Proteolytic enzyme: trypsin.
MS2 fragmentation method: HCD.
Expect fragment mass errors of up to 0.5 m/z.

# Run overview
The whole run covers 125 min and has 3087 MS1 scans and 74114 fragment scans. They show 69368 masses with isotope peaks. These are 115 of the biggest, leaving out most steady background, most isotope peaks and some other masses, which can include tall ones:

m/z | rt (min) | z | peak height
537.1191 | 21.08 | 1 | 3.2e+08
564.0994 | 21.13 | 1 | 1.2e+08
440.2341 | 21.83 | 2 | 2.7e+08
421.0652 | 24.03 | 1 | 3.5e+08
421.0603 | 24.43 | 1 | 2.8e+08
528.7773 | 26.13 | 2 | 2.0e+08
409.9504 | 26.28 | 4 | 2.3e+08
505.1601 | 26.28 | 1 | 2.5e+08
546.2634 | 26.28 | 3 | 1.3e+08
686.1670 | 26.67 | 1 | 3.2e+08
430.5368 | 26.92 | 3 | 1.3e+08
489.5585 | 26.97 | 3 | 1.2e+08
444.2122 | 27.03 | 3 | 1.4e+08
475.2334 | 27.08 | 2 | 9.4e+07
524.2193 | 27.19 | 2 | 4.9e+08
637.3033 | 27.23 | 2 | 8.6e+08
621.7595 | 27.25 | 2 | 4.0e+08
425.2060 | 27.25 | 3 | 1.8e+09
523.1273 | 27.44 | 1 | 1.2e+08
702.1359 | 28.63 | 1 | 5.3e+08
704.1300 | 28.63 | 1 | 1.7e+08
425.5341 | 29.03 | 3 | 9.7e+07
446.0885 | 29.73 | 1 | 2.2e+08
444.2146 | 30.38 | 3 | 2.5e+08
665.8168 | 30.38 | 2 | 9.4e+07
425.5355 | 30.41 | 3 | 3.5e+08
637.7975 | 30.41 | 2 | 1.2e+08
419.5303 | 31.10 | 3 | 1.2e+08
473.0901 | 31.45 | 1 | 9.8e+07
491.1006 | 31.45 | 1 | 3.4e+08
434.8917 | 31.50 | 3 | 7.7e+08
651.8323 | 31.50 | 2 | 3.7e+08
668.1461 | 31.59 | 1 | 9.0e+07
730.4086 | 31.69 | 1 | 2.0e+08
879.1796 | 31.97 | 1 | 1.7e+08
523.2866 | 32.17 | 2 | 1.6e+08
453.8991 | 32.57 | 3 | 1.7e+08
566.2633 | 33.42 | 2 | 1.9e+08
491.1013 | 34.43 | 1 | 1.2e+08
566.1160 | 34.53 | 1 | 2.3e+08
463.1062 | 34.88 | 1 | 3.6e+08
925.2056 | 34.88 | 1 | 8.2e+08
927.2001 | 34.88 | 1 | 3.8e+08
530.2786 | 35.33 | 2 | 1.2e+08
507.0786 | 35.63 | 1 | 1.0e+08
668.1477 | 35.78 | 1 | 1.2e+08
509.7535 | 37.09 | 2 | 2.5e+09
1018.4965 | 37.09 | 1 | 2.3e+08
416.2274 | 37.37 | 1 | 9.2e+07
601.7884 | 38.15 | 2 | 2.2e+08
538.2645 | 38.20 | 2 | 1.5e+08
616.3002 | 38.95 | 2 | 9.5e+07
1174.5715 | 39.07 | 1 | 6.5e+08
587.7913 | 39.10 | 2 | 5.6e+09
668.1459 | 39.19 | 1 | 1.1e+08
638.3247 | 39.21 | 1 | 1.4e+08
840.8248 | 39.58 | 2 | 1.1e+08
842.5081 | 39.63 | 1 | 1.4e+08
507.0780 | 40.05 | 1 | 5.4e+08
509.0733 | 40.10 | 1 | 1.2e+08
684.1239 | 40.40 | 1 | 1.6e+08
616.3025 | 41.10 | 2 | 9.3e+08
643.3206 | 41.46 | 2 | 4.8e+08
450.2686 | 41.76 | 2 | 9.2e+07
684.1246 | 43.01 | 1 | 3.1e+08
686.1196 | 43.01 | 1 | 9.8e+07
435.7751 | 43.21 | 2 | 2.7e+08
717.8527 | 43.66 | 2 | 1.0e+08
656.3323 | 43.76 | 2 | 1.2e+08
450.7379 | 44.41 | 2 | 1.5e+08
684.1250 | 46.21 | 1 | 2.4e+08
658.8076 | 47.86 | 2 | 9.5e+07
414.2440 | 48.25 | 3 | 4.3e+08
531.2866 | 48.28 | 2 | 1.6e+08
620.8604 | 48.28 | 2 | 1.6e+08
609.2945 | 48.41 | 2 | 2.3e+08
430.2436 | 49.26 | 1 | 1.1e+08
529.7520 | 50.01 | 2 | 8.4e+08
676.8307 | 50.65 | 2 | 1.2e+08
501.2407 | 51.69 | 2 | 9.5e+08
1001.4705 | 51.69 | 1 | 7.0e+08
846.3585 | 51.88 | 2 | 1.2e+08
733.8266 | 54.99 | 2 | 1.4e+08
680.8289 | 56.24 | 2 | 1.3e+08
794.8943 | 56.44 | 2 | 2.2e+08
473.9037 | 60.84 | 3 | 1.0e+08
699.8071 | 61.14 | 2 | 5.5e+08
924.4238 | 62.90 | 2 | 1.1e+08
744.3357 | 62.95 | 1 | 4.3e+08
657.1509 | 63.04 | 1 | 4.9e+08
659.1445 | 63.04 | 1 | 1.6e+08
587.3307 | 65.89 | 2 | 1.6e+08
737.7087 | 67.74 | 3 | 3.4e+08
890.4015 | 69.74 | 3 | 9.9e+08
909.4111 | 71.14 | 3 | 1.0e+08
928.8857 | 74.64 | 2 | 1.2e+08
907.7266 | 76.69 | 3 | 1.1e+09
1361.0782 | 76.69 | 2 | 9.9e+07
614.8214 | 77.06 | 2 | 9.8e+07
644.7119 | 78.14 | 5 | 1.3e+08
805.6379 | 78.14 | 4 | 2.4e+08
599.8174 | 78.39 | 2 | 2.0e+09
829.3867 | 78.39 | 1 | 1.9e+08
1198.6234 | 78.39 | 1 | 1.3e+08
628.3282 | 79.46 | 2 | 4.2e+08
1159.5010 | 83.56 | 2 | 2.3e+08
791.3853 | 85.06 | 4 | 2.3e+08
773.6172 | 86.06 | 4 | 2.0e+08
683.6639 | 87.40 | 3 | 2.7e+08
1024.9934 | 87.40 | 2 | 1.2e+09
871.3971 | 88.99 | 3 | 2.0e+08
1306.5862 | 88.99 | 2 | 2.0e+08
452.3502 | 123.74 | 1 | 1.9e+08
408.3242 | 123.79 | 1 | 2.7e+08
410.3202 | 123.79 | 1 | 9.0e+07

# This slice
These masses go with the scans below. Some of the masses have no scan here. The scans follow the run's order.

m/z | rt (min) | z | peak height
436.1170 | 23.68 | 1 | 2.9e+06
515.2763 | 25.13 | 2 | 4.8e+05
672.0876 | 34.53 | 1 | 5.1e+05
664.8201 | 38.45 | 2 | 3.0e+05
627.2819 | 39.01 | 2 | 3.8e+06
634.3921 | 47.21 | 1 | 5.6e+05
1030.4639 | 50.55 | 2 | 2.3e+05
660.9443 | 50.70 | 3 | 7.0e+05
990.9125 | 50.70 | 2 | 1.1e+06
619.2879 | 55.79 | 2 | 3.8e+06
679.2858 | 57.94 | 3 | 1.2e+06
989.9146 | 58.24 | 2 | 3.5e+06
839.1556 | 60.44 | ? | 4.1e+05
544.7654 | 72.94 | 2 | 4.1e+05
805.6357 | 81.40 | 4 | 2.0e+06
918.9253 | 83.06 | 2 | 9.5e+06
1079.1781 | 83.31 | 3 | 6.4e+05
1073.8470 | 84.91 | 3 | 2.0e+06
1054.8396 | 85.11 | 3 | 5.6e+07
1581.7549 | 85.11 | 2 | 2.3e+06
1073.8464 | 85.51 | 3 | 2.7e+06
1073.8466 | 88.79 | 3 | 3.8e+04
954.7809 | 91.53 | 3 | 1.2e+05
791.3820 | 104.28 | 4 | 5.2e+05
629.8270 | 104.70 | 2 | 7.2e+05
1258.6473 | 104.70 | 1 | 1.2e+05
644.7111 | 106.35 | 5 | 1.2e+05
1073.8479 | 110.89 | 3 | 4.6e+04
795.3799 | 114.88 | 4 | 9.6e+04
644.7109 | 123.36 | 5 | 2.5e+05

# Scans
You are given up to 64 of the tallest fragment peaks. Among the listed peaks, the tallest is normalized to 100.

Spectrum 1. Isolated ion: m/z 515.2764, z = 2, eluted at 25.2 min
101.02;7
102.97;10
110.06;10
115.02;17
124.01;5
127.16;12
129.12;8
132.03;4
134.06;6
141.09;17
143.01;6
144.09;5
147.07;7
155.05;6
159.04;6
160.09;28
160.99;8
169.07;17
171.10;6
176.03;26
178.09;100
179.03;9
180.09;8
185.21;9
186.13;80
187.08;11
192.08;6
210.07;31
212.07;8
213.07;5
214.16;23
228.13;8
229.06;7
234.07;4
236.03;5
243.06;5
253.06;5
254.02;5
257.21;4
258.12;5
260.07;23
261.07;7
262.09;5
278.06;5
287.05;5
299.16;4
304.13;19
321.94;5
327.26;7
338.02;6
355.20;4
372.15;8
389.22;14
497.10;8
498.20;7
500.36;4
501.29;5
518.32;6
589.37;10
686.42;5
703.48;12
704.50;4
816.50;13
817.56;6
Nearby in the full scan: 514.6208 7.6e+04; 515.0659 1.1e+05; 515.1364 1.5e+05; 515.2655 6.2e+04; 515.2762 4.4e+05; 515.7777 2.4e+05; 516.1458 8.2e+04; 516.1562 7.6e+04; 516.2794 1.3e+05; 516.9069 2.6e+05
Leading candidate: no peptide assigned

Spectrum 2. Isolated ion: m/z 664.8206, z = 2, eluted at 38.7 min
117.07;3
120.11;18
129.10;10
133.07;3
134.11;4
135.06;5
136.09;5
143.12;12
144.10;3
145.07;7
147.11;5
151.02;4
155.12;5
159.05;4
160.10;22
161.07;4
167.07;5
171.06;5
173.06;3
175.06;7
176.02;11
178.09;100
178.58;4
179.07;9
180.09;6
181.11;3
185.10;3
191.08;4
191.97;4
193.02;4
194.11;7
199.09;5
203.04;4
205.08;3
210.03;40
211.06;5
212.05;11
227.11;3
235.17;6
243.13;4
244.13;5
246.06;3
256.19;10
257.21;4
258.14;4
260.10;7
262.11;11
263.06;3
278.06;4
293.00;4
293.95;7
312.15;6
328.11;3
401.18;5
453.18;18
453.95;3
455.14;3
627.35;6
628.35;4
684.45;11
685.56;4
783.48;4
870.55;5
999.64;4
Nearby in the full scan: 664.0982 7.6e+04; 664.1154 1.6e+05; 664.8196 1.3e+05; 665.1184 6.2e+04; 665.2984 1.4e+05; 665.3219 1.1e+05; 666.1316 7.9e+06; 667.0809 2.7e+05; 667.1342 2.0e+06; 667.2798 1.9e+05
Leading candidate: DTLESVGPEPER
Chance of being right: 90%
Other possibilities: nothing close
Peak assignments: y1+ at 175.06, b2-H2O+ at 199.09, b3-H2O+ at 312.15, y3+ at 401.18, y6+ at 684.45, y6+ isotope at 685.56, y7+ at 783.48, y8+ at 870.55, y9+ at 999.64

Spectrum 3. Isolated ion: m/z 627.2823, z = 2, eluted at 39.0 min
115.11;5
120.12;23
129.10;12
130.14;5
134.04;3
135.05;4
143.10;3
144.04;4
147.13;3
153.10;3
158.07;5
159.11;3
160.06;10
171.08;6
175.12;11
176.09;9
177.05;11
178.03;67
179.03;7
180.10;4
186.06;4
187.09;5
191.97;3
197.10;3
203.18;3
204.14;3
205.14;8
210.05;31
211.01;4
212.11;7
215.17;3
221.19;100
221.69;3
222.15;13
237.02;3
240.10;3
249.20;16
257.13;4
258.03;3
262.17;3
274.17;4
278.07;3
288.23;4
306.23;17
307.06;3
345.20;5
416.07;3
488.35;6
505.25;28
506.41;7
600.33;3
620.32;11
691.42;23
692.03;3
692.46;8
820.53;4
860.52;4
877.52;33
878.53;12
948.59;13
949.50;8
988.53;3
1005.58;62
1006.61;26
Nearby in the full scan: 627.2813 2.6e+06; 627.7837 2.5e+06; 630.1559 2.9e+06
Leading candidate: TFGAGEADC[Carbamidomethyl]GLR
Chance of being right: 99%
Other possibilities: nothing close
Peak assignments: imm F at 120.12, y1+ at 175.12, a2+ at 221.19, b2+ at 249.20, b3+ at 306.23, y3+ at 345.20, y4-NH3+ at 488.35, y4+ at 505.25, y4+ isotope at 506.41, y5+ at 620.32, y6+ at 691.42, y7+ at 820.53, y8-NH3+ at 860.52, y8+ at 877.52, y8+ isotope at 878.53, y9+ at 948.59, y9+ isotope at 949.50, y10-NH3+ at 988.53, y10+ at 1005.58, y10+ isotope at 1006.61

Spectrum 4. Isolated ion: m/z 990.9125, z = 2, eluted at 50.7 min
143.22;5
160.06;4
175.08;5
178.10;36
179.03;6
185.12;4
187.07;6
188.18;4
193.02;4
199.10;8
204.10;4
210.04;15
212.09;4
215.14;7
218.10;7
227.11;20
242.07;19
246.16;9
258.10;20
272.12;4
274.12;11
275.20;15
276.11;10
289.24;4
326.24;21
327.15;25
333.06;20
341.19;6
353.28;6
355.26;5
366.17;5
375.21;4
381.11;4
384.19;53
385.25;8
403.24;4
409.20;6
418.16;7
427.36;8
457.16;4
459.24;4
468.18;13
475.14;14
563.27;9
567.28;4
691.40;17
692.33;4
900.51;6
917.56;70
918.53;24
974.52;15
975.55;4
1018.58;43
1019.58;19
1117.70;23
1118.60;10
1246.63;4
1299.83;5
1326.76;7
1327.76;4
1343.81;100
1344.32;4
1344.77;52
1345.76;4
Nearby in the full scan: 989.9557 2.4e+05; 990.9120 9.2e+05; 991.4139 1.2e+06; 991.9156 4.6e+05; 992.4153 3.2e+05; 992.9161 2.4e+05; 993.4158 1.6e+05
Leading candidate: [Carbamyl]-VDC[Carbamidomethyl]GYPEVTPEQC[Carbamidomethyl]NNR
Chance of being right: 85%
Other possibilities: nothing close
Peak assignments: b1+ at 143.22, y1+ at 175.08, b2+ at 258.10, y2-NH3+ at 272.12, y2+ at 289.24, y3+ at 403.24, b3+ at 418.16, b4-H2O+ at 457.16, b4+ at 475.14, y4+ at 563.27, y5+ at 691.40, y5+ isotope at 692.33, y7-NH3+ at 900.51, y7+ at 917.56, y7+ isotope at 918.53, y8+ at 1018.58, y8+ isotope at 1019.58, y9+ at 1117.70, y9+ isotope at 1118.60, y10+ at 1246.63, y11-NH3+ at 1326.76, y11-NH3+ isotope at 1327.76, y11+ at 1343.81

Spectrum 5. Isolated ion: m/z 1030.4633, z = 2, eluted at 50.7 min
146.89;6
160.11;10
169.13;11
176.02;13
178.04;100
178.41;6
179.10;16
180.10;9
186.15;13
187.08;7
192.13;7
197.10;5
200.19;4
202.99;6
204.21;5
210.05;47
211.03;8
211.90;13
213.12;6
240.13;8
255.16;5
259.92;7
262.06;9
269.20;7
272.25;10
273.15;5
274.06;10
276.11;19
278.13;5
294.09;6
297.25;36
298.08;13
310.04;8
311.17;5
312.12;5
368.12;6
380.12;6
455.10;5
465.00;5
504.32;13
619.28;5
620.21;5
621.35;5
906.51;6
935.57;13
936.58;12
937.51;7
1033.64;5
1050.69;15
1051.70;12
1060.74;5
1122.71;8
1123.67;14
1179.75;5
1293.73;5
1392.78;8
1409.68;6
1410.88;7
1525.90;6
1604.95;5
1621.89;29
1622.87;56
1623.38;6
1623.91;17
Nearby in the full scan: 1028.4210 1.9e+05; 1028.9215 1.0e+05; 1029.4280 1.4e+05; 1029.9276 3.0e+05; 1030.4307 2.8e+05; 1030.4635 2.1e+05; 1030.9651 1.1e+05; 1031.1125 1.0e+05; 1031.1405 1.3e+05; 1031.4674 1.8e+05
Leading candidate: AAPAQPDGTESEWTDVETR
Chance of being right: 90%
Other possibilities: nothing close
Peak assignments: b3+ at 240.13, y2+ at 276.11, y4+ at 504.32, y5+ at 619.28, y7+ at 906.51, y9+ at 1122.71, y12+ at 1409.68, y12+ isotope at 1410.88, y14+ at 1621.89

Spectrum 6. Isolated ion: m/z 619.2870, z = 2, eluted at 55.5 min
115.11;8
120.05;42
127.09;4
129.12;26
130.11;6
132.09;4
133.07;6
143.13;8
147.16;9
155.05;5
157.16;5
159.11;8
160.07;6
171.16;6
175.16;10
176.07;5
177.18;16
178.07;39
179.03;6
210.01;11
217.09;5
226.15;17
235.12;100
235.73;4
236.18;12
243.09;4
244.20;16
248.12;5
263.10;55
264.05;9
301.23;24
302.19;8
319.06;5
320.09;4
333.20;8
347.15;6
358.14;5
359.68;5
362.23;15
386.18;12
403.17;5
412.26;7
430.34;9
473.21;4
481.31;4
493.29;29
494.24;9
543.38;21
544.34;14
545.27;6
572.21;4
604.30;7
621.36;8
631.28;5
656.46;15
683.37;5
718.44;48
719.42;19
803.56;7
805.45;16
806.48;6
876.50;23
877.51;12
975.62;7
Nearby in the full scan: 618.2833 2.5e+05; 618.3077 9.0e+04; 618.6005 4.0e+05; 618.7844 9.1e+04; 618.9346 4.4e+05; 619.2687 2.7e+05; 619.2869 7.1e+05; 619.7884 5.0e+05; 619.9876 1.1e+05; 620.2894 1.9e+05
Leading candidate: DFVASPQC[Carbamidomethyl]WK
Chance of being right: 99%
Other possibilities: nothing close
Peak assignments: imm F at 120.05, y1-H2O+ at 129.12, y1+ at 147.16, imm W at 159.11, a2+ at 235.12, b2+ at 263.10, y2+ at 333.20, y5++ at 359.68, b3+ at 362.23, y3+ at 493.29, y3+ isotope at 494.24, y4-NH3+ at 604.30, y4+ at 621.36, y5+ at 718.44, y5+ isotope at 719.42, y6+ at 805.45, y6+ isotope at 806.48, y7+ at 876.50, y7+ isotope at 877.51, y8+ at 975.62

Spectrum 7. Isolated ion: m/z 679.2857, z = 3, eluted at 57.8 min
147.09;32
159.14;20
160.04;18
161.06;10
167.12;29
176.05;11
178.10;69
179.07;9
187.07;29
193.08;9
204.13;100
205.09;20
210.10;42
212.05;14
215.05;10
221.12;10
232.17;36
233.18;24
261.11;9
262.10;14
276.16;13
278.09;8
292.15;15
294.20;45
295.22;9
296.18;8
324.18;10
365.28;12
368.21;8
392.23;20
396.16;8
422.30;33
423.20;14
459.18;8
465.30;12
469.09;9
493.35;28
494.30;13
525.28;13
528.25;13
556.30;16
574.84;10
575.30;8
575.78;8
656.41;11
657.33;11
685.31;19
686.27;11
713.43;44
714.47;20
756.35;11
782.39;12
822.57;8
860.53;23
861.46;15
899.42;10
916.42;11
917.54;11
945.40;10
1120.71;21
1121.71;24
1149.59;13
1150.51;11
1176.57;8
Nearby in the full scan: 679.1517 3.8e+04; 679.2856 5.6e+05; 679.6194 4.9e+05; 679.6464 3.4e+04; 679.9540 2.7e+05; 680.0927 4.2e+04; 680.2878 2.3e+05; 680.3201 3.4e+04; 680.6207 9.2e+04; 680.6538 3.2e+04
Leading candidate: C[Carbamidomethyl]AC[Carbamidomethyl]SNH[Carbamidomethyl]EPYFGYAGAFK
Chance of being right: 60%
Other possibilities: C[Carbamidomethyl]AC[Carbamidomethyl]SNHE[Carbamidomethyl]PYFGYAGAFK (confidence 15%)
The site of the modification is ambiguous.
Peak assignments (best match): y1+ at 147.09, a2+ at 204.13, b2+ at 232.17, y2+ at 294.20, y3+ at 365.28, b3+ at 392.23, y4+ at 422.30, y5+ at 493.35, b5-H2O+ at 575.30, y6+ at 656.41, y7+ at 713.43, y7+ isotope at 714.47, y8+ at 860.53, y8+ isotope at 861.46, b7+ at 916.42, b16++ at 945.40, y10+ at 1120.71, b9+ at 1176.57

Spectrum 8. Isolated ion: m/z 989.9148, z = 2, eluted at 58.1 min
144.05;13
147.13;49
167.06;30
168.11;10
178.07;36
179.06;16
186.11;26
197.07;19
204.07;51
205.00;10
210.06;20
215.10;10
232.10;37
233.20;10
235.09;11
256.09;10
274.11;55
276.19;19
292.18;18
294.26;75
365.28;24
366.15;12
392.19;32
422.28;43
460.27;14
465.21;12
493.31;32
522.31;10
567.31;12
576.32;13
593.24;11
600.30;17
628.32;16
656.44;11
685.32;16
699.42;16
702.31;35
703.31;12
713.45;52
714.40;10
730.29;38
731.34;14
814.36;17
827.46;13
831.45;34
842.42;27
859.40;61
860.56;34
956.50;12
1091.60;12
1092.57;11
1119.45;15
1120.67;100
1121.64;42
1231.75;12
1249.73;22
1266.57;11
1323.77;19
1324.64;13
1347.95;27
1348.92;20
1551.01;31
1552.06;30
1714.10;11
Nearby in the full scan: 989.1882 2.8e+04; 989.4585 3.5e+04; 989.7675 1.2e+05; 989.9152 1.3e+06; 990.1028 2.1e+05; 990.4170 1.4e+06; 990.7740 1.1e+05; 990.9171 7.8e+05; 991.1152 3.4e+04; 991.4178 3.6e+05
Leading candidate: C[Carbamidomethyl]AC[Carbamidomethyl]SNHEPYFGYAGAFK
Chance of being right: 99%
Other possibilities: nothing close
Peak assignments: y1+ at 147.13, a2+ at 204.07, b2-NH3+ at 215.10, b2+ at 232.10, y2-H2O+ at 276.19, y2+ at 294.26, y3+ at 365.28, b3+ at 392.19, y4+ at 422.28, y5+ at 493.31, b5-NH3+ at 576.32, b5+ at 593.24, y6+ at 656.44, a6+ at 702.31, y7+ at 713.45, y7+ isotope at 714.40, b6+ at 730.29, b6+ isotope at 731.34, b7-NH3+ at 842.42, b7+ at 859.40, b8+ at 956.50, b9+ at 1119.45, y10+ at 1120.67, y10+ isotope at 1121.64, y11+ at 1249.73, b10+ at 1266.57

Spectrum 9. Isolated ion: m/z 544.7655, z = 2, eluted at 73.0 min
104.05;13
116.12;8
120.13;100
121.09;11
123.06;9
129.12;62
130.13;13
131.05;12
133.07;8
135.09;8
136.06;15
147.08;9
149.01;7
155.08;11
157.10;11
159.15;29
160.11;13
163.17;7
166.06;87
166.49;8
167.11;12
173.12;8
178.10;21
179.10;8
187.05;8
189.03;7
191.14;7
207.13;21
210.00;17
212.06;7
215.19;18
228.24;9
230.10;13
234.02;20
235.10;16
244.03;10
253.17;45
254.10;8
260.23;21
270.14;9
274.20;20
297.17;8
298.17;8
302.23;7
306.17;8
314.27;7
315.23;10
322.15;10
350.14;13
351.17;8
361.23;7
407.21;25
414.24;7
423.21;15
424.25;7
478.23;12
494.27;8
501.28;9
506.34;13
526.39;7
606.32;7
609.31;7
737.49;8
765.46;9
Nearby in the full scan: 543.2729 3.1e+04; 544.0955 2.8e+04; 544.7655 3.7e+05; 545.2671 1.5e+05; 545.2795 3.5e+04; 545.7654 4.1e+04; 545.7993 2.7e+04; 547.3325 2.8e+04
Leading candidate: MKYWGVASF
Chance of being right: 99%
Other possibilities: nothing close
Peak assignments: imm F at 120.13, imm Y at 136.06, y1-NH3+ at 149.01, imm W at 159.15, y1+ at 166.06, y2+ at 253.17, b2+ at 260.23, y3-H2O+ at 306.17, b3+ or y4+ at 423.21, b4+ at 609.31, b6+ at 765.46

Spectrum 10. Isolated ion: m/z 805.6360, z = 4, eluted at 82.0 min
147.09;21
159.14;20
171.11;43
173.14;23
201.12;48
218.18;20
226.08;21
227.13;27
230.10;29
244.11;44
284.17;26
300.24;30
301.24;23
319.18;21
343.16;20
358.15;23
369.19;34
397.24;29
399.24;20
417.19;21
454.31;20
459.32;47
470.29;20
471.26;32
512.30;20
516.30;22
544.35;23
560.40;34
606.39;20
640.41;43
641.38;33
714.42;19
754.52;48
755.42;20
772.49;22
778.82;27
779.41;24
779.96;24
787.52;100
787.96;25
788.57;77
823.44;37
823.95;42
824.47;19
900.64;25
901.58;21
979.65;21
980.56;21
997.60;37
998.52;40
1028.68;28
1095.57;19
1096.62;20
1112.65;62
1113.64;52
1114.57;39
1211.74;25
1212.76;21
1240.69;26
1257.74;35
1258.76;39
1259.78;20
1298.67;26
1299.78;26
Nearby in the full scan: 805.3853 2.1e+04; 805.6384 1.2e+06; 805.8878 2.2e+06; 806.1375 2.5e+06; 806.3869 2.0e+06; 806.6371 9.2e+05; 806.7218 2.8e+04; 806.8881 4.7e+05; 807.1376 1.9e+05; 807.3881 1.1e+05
Leading candidate: KDPEGLFLQDNIVAEFSVDENGH[Carbamidomethyl]MSATAK
Chance of being right: 15%
Other possibilities: KDPEGLFLQDNIVAEFSVDENGHM[Carbamidomethyl]SATAK (confidence 10%)
The site of the modification is ambiguous.
Peak assignments (best match): y1+ at 147.09, b3++ at 171.11, y2+ at 218.18, b2+ at 244.11, y3+ at 319.18, y5-H2O+ at 459.32, b4+ at 470.29, b6+ at 640.41, b7+ at 787.52, b9+ at 1028.68, y20++ at 1096.62, b11-NH3+ at 1240.69, b11+ at 1257.74, y12-H2O+ at 1298.67, y12-H2O+ isotope at 1299.78

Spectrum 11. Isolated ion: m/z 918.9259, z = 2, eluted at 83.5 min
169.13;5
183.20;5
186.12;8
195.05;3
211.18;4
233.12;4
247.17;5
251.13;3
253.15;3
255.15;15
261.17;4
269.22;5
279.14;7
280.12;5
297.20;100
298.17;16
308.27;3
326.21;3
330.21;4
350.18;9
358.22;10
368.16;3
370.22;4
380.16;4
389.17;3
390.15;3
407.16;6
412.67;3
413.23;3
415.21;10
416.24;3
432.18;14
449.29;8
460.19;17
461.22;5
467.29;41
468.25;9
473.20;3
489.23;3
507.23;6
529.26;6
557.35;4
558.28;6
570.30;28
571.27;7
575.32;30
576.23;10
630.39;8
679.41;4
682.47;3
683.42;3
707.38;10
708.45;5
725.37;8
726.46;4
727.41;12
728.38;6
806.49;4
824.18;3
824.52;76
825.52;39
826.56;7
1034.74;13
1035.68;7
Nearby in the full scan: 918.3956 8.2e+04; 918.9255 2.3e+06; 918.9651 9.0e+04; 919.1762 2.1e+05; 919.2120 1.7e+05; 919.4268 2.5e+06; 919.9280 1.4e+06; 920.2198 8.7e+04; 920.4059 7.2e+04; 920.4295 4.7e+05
Leading candidate: no reliable match

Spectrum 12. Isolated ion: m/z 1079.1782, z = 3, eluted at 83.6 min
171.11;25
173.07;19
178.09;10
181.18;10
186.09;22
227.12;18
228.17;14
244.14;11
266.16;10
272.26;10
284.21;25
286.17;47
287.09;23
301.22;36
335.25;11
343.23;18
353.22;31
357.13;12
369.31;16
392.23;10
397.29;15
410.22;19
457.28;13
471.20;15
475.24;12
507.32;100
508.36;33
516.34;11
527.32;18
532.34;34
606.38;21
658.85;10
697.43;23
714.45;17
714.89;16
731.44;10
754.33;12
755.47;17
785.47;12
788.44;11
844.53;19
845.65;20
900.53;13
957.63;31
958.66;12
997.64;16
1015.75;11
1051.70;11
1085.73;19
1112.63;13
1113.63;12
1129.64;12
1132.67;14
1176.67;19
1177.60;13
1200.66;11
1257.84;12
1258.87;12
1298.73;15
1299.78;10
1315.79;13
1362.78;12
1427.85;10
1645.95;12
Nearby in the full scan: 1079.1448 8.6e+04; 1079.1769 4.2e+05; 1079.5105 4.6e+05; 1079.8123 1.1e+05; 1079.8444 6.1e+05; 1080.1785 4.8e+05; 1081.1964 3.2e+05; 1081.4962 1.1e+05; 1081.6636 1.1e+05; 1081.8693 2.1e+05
Leading candidate: [Carbamidomethyl]-KDPEGLFLQDNIVAEFSVDENGHM[Oxidation]SATAK
Chance of being right: 20%
Other possibilities: K[Carbamidomethyl]DPEGLFLQDNIVAEFSVDENGHM[Oxidation]SATAK (confidence 10%); KDPE[Carbamidomethyl]GLFLQDNIVAEFSVDENGHM[Oxidation]SATAK (confidence 5%)
The site of the modification is ambiguous.
Peak assignments (best match): b1+ at 186.09, b2-NH3+ at 284.21, b2+ at 301.22, b4+ at 527.32, y6-H2O+ at 606.38, b6+ at 697.43, b12++ at 714.45, y14++ at 755.47, b7+ at 844.53, b8+ at 957.63, b8+ isotope at 958.66, b9+ at 1085.73, y11+ at 1176.67, y11+ isotope at 1177.60, b10+ at 1200.66, y13+ at 1362.78, b12+ at 1427.85

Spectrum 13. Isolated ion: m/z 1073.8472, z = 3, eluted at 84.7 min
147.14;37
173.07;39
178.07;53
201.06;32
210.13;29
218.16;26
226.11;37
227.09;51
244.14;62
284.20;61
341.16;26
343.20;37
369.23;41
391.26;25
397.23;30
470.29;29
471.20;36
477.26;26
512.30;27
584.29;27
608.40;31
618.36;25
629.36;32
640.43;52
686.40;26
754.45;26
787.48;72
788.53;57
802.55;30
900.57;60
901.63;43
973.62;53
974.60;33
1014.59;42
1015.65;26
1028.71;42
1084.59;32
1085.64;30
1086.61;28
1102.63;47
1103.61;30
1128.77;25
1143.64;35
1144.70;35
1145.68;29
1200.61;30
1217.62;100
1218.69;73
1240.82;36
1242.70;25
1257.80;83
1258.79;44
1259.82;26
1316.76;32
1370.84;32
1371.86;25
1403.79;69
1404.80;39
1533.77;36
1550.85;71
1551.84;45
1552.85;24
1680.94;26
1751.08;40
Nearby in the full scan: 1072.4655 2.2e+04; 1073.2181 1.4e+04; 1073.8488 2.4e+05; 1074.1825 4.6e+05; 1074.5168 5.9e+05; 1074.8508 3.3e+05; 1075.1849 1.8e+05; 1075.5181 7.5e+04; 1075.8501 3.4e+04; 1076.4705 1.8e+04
Leading candidate: KDPEGLFLQDNIVAEFSVDENGH[Carbamidomethyl]MSATAK
Chance of being right: 65%
Other possibilities: nothing close
Peak assignments: y1+ at 147.14, y2+ at 218.16, b2+ at 244.14, b4+ at 470.29, y5+ at 477.26, y6+ at 608.40, b11++ at 629.36, b6+ at 640.43, b7+ at 787.48, y7+ at 802.55, b8+ at 900.57, b8+ isotope at 901.63, y9+ at 973.62, y9+ isotope at 974.60, b9+ at 1028.71, y10+ at 1102.63, y10+ isotope at 1103.61, b10+ at 1143.64, y11+ at 1217.62, y11+ isotope at 1218.69, b11+ at 1257.80, b11+ isotope at 1258.79, y12+ at 1316.76, b12+ at 1370.84, b12+ isotope at 1371.86, y13+ at 1403.79, y13+ isotope at 1404.80, y14+ at 1550.85, y14+ isotope at 1551.84

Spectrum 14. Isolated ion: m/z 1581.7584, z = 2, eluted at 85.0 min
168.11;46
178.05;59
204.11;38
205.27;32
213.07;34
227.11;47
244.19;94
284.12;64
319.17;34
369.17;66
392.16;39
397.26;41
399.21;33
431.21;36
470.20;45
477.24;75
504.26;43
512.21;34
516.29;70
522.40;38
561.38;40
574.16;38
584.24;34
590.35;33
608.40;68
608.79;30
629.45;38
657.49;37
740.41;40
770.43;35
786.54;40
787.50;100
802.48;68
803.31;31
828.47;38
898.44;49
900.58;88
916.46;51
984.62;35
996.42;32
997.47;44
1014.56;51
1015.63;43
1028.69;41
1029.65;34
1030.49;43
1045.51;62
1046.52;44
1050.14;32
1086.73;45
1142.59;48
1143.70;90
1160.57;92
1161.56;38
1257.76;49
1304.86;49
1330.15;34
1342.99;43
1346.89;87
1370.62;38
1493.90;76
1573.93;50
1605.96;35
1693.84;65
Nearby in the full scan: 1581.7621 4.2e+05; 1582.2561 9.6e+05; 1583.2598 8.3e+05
Leading candidate: KDPEGLFLQDNIVAEFSVDENGHMSATAK
Chance of being right: 99%
Other possibilities: nothing close
Peak assignments: b2+ at 244.19, y3+ at 319.17, b4+ at 470.20, y5+ at 477.24, y6+ at 608.40, b7-NH3+ at 770.43, b7+ at 787.50, y8+ at 802.48, y8+ isotope at 803.31, b8+ at 900.58, y9+ at 916.46, b9+ at 1028.69, b9+ isotope at 1029.65, y10+ at 1045.51, y10+ isotope at 1046.52, b10+ at 1143.70, y11+ at 1160.57, y11+ isotope at 1161.56, b11+ at 1257.76, y14+ at 1493.90, y16+ at 1693.84

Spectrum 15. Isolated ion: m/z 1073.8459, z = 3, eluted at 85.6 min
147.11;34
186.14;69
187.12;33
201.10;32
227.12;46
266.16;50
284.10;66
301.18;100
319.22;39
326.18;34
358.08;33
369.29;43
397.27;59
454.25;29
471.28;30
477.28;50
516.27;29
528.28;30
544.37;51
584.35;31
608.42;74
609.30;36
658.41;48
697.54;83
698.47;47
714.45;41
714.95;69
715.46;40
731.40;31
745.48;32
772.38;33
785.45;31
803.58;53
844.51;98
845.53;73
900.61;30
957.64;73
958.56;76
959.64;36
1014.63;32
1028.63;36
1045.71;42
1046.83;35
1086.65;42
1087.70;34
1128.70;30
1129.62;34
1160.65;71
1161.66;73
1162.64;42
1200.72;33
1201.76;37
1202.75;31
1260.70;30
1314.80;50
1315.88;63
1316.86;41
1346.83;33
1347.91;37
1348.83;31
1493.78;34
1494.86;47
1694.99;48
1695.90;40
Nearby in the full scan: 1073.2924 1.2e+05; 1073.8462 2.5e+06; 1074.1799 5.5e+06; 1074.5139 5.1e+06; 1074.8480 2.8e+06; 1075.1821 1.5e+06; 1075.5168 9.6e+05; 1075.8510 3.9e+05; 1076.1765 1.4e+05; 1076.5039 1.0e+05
Relative to scan 14, this peptide measures about 57.01 Da heavier. Shared peaks include scan 14's y3+, y5+, y6+, y10+, y11+ and y14+. Shifted by that mass: that scan's b2+ to 301.18, b7+ to 844.51, b8+ to 957.64, b10+ to 1200.72, b11+ to 1314.80.
Leading candidate: [Carbamidomethyl]-KDPEGLFLQDNIVAEFSVDENGHMSATAK
Chance of being right: 65%
Other possibilities: K[Carbamidomethyl]DPEGLFLQDNIVAEFSVDENGHMSATAK (confidence 10%)
The site of the modification is ambiguous.
Peak assignments (best match): y1+ at 147.11, b1+ at 186.14, b2+ at 301.18, y3+ at 319.22, y5+ at 477.28, b5+ at 584.35, y6+ at 608.42, y6+ isotope at 609.30, b6+ at 697.54, b6+ isotope at 698.47, b12++ at 714.45, y7+ at 745.48, b7+ at 844.51, b8+ at 957.64, y10+ at 1045.71, y10+ isotope at 1046.83, y11+ at 1160.65, b10+ at 1200.72, b11+ at 1314.80, y13+ at 1346.83, y14+ at 1493.78

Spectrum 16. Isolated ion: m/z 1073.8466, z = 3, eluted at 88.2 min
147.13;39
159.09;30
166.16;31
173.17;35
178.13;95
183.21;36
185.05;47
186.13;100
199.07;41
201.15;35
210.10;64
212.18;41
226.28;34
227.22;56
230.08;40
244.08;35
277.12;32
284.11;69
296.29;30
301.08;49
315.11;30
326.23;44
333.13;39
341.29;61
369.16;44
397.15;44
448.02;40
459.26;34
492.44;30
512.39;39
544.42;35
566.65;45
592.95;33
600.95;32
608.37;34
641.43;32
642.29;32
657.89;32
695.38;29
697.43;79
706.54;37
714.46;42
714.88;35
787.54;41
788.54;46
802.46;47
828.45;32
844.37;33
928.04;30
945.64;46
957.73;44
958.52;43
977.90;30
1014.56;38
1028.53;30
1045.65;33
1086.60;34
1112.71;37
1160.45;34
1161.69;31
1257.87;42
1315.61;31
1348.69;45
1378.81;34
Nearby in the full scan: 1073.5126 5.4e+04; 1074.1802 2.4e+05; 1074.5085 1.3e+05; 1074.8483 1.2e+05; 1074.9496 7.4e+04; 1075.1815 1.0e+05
Leading candidate: no peptide assigned

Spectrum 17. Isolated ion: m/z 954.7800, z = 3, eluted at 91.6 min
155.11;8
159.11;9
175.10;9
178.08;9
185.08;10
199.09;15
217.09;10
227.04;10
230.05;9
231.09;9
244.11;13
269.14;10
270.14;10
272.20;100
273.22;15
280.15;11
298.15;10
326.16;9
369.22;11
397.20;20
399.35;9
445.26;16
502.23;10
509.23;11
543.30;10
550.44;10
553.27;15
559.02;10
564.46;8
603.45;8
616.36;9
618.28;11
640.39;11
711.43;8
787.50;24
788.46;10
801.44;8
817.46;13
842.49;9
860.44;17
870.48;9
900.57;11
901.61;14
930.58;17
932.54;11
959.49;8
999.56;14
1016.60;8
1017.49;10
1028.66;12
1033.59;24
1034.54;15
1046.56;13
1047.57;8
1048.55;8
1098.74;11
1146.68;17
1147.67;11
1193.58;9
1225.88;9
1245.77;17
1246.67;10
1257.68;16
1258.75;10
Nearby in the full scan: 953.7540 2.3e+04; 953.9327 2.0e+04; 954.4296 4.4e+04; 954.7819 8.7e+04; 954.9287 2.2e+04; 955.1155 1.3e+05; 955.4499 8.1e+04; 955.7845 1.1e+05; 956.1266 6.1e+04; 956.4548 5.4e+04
Against scan 14, the neutral mass is about 300.18 Da lighter. Shared peaks include scan 14's b7+, b8+, b9+ and b11+. Moved by the same mass: that scan's y8+ to 502.23 (y5+ here), y9+ to 616.36 (y6+ here), y11+ to 860.44 (y8+ here), y14+ to 1193.58 (y11+ here).
Leading candidate: KDPEGLFLQDNIVAEFSVDENGHMSA
Chance of being right: 99%
Other possibilities: nothing close
Peak assignments: y2-H2O+ at 159.11, y4+ at 445.26, y5+ at 502.23, y6+ at 616.36, b6+ at 640.39, b7+ at 787.50, b7+ isotope at 788.46, y8+ at 860.44, b8+ at 900.57, y9+ at 959.49, b9+ at 1028.66, y10+ at 1046.56, y10+ isotope at 1047.57, y11+ at 1193.58, b11+ at 1257.68, b11+ isotope at 1258.75

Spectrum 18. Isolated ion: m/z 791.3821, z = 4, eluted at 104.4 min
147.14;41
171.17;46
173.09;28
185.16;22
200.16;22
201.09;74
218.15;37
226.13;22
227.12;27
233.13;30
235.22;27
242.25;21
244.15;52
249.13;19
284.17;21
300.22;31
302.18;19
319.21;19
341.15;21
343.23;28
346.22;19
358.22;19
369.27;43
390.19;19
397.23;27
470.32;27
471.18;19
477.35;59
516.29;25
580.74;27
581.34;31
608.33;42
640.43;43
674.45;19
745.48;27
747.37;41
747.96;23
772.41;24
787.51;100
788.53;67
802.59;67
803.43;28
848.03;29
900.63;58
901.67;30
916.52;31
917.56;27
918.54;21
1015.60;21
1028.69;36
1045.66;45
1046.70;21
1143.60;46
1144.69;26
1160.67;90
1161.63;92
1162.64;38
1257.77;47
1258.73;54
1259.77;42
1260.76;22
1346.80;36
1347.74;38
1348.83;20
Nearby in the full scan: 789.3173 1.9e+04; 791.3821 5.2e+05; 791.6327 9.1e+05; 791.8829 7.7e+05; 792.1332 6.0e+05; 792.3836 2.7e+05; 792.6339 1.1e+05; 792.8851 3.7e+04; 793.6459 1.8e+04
The same neutral mass as scan 14, in a different charge state, but 19 min later. The peaks in common include that scan's b11+, y3+, y5+, y6+, y8+, y9+, y10+ and y11+.
Leading candidate: KDPEGLFLQDNIVAEFSVDENGHMSATAK
Chance of being right: 99%
Other possibilities: nothing close
Peak assignments: y1+ at 147.14, b3++ at 171.17, y2-H2O+ at 200.16, y2+ at 218.15, b2-H2O+ at 226.13, b2+ at 244.15, y3+ at 319.21, b3+ at 341.15, y4+ at 390.19, b4+ at 470.32, y5+ at 477.35, y6+ at 608.33, b6+ at 640.43, y7+ at 745.48, y14++ at 747.37, b7+ at 787.51, y8+ at 802.59, y8+ isotope at 803.43, b8+ at 900.63, b8+ isotope at 901.67, y9+ at 916.52, b9+ at 1028.69, y10+ at 1045.66, y10+ isotope at 1046.70, b10+ at 1143.60, b10+ isotope at 1144.69, y11+ at 1160.67, b11+ at 1257.77, y13+ at 1346.80

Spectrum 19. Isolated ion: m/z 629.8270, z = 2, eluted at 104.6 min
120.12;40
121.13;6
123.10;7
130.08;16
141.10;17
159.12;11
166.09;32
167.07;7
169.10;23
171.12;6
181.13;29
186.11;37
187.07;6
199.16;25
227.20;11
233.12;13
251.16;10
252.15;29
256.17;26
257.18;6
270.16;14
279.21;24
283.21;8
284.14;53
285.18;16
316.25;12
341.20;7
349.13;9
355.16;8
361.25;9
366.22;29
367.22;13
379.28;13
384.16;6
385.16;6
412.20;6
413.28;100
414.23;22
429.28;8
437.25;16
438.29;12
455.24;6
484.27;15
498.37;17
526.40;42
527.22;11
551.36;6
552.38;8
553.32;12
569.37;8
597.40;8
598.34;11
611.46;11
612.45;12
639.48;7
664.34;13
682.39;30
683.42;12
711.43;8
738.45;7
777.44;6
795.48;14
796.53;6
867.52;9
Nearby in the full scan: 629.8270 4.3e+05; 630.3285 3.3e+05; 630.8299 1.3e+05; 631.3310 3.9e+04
Leading candidate: ANPTAPWELIF
Chance of being right: 99%
Other possibilities: nothing close
Peak assignments: imm F at 120.12, imm W at 159.12, y1+ at 166.09, b2-NH3+ at 169.10, b2+ at 186.11, y2+ at 279.21, b3+ at 283.21, b4-H2O+ at 366.22, b4+ at 384.16, b5-H2O+ at 437.25, b5+ at 455.24, b6+ at 552.38, b7+ at 738.45, b8+ at 867.52

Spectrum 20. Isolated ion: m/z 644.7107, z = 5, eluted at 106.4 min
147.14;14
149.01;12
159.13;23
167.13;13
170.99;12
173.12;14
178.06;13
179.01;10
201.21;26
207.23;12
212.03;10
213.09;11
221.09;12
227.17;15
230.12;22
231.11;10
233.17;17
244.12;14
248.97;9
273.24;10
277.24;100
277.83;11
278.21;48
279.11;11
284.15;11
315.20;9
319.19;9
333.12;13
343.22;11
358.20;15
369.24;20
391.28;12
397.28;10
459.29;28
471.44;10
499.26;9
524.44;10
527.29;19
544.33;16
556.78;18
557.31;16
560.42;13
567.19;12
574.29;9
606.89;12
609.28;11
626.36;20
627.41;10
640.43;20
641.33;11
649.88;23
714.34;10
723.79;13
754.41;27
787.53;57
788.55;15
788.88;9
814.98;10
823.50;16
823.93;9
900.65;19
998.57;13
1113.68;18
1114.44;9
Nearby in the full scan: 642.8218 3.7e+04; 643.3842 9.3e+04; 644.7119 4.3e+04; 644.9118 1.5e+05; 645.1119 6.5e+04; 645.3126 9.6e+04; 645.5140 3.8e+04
Leading candidate: KDPEGLFLQDNIVAEFSVDENGH[Carbamidomethyl]MSATAK
Chance of being right: 15%
Other possibilities: KDPEGLFLQDNIVAEFSVDENGHM[Carbamidomethyl]SATAK (confidence 15%)
The site of the modification is ambiguous.
Peak assignments (best match): y1+ at 147.14, y2-NH3+ at 201.21, b2-NH3+ at 227.17, b2+ at 244.12, y3+ at 319.19, y5-H2O+ at 459.29, b5+ at 527.29, b6+ at 640.43, b7+ at 787.53, b7+ isotope at 788.55

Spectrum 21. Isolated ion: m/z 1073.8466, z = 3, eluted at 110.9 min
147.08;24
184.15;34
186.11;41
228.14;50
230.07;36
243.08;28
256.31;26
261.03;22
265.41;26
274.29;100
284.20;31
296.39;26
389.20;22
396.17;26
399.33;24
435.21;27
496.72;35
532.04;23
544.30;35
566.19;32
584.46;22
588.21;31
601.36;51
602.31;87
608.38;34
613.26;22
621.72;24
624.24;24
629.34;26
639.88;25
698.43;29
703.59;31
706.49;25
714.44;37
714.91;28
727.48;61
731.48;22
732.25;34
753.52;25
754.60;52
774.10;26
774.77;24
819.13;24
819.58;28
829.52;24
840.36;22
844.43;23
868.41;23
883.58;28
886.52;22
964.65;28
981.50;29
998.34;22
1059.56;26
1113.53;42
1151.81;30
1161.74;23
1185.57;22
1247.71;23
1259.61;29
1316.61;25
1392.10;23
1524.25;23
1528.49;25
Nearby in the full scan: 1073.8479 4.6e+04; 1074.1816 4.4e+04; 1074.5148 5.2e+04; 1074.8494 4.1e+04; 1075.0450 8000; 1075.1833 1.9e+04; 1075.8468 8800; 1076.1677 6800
Leading candidate: no confident match

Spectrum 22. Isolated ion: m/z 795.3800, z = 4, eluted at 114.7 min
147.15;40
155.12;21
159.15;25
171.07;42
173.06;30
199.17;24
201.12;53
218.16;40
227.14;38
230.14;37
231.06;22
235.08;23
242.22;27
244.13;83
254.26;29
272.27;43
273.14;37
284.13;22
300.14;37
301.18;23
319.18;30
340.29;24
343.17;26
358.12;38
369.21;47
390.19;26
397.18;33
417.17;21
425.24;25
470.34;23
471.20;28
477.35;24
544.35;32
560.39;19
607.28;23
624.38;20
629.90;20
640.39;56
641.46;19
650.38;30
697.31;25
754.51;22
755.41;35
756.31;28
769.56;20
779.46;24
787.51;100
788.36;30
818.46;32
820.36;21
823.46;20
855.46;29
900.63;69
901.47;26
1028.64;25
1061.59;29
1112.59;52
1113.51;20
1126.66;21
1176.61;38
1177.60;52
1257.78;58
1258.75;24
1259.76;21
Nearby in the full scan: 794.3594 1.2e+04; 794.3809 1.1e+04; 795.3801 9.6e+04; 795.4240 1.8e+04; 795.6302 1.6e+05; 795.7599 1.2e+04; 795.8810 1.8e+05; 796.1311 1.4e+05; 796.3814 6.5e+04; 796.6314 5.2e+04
Compared with scan 14, the neutral mass is about 15.99 Da heavier. The peaks in common include scan 14's b2+, b4+, b7+, b8+, b9+, b11+, y3+ and y5+. Shifted by that mass: that scan's y6+ to 624.38, y8+ to 818.46, y10+ to 1061.59, y11+ to 1176.61.
Leading candidate: KDPEGLFLQDNIVAEFSVDENGHM[Oxidation]SATAK
Chance of being right: 99%
Other possibilities: nothing close
Peak assignments: y1+ at 147.15, b3++ at 171.07, y2+ at 218.16, b2+ at 244.13, y3+ at 319.18, y4+ at 390.19, b4+ at 470.34, y5+ at 477.35, y6-NH3+ at 607.28, y6+ at 624.38, b6+ at 640.39, b6+ isotope at 641.46, y14++ at 755.41, b7-H2O+ at 769.56, b7+ at 787.51, b7+ isotope at 788.36, y8+ at 818.46, y16++ at 855.46, b8+ at 900.63, b8+ isotope at 901.47, b9+ at 1028.64, y10+ at 1061.59, b10-NH3+ at 1126.66, y11+ at 1176.61, b11+ at 1257.78, b11+ isotope at 1258.75

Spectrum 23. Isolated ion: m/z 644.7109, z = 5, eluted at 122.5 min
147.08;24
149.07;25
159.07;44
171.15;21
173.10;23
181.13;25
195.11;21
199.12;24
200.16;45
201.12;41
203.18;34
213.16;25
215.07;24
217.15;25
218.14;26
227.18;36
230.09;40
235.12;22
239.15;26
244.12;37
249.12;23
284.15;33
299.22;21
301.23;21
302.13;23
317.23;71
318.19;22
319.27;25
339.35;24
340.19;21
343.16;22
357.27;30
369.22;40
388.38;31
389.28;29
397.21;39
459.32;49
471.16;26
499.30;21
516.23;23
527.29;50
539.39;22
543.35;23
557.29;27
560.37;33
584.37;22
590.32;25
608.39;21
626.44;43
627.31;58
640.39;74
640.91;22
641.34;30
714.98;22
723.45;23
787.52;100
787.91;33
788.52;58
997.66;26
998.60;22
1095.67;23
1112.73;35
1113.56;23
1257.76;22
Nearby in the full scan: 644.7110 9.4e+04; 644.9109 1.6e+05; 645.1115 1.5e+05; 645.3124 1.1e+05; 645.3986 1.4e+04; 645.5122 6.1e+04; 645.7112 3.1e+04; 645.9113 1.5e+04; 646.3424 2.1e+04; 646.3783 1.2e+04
Leading candidate: KDPEGLFLQDNIVAEFSVDENGH[Carbamidomethyl]MSATAK
Chance of being right: 40%
Other possibilities: KDPEGLFLQDNIVAE[Carbamidomethyl]FSVDENGHMSATAK (confidence 10%); KDPEGLFLQDNIVAEFSVDE[Carbamidomethyl]NGHMSATAK (confidence 5%); KDPEGLFLQDNIVAEFSVD[Carbamidomethyl]ENGHMSATAK (confidence 5%)
The site of the modification is ambiguous.
Peak assignments (best match): y1+ at 147.08, b3++ at 171.15, y2-H2O+ at 200.16, y2+ at 218.14, y5++ at 239.15, b2+ at 244.12, y3-H2O+ at 301.23, y3-NH3+ at 302.13, y3+ at 319.27, a5+ at 499.30, b5+ at 527.29, y16+++ at 584.37, y6-H2O+ at 590.32, y6+ at 608.39, b6+ at 640.39, b7+ at 787.52, b11+ at 1257.76

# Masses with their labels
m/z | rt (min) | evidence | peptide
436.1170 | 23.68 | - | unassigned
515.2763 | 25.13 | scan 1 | unassigned
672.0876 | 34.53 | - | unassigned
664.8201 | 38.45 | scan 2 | DTLESVGPEPER
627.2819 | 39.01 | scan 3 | TFGAGEADC[Carbamidomethyl]GLR
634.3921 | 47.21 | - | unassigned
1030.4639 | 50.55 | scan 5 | AAPAQPDGTESEWTDVETR
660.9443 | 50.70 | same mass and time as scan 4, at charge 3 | [Carbamyl]-VDC[Carbamidomethyl]GYPEVTPEQC[Carbamidomethyl]NNR
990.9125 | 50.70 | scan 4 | [Carbamyl]-VDC[Carbamidomethyl]GYPEVTPEQC[Carbamidomethyl]NNR
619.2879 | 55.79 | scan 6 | DFVASPQC[Carbamidomethyl]WK
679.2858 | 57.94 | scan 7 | C[Carbamidomethyl]AC[Carbamidomethyl]SNH[Carbamidomethyl]EPYFGYAGAFK (uncertain)
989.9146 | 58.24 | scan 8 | C[Carbamidomethyl]AC[Carbamidomethyl]SNHEPYFGYAGAFK
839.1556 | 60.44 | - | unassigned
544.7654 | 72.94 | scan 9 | MKYWGVASF
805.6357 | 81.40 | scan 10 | KDPEGLFLQDNIVAEFSVDENGH[Carbamidomethyl]MSATAK (only a guess)
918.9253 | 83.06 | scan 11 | unassigned
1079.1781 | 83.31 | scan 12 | [Carbamidomethyl]-KDPEGLFLQDNIVAEFSVDENGHM[Oxidation]SATAK (only a guess)
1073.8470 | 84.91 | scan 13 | KDPEGLFLQDNIVAEFSVDENGH[Carbamidomethyl]MSATAK (uncertain)
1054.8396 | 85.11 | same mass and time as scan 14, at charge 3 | KDPEGLFLQDNIVAEFSVDENGHMSATAK
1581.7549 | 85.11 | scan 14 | KDPEGLFLQDNIVAEFSVDENGHMSATAK
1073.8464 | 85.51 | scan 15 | [Carbamidomethyl]-KDPEGLFLQDNIVAEFSVDENGHMSATAK (uncertain)
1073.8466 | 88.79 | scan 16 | unassigned
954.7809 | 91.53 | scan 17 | KDPEGLFLQDNIVAEFSVDENGHMSA
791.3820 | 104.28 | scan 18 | KDPEGLFLQDNIVAEFSVDENGHMSATAK
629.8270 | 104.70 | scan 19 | ANPTAPWELIF
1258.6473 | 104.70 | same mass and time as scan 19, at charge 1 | ANPTAPWELIF
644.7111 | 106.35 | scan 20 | KDPEGLFLQDNIVAEFSVDENGH[Carbamidomethyl]MSATAK (only a guess)
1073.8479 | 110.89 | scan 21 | unassigned
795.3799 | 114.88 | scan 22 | KDPEGLFLQDNIVAEFSVDENGHM[Oxidation]SATAK
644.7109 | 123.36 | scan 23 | KDPEGLFLQDNIVAEFSVDENGH[Carbamidomethyl]MSATAK (only a guess)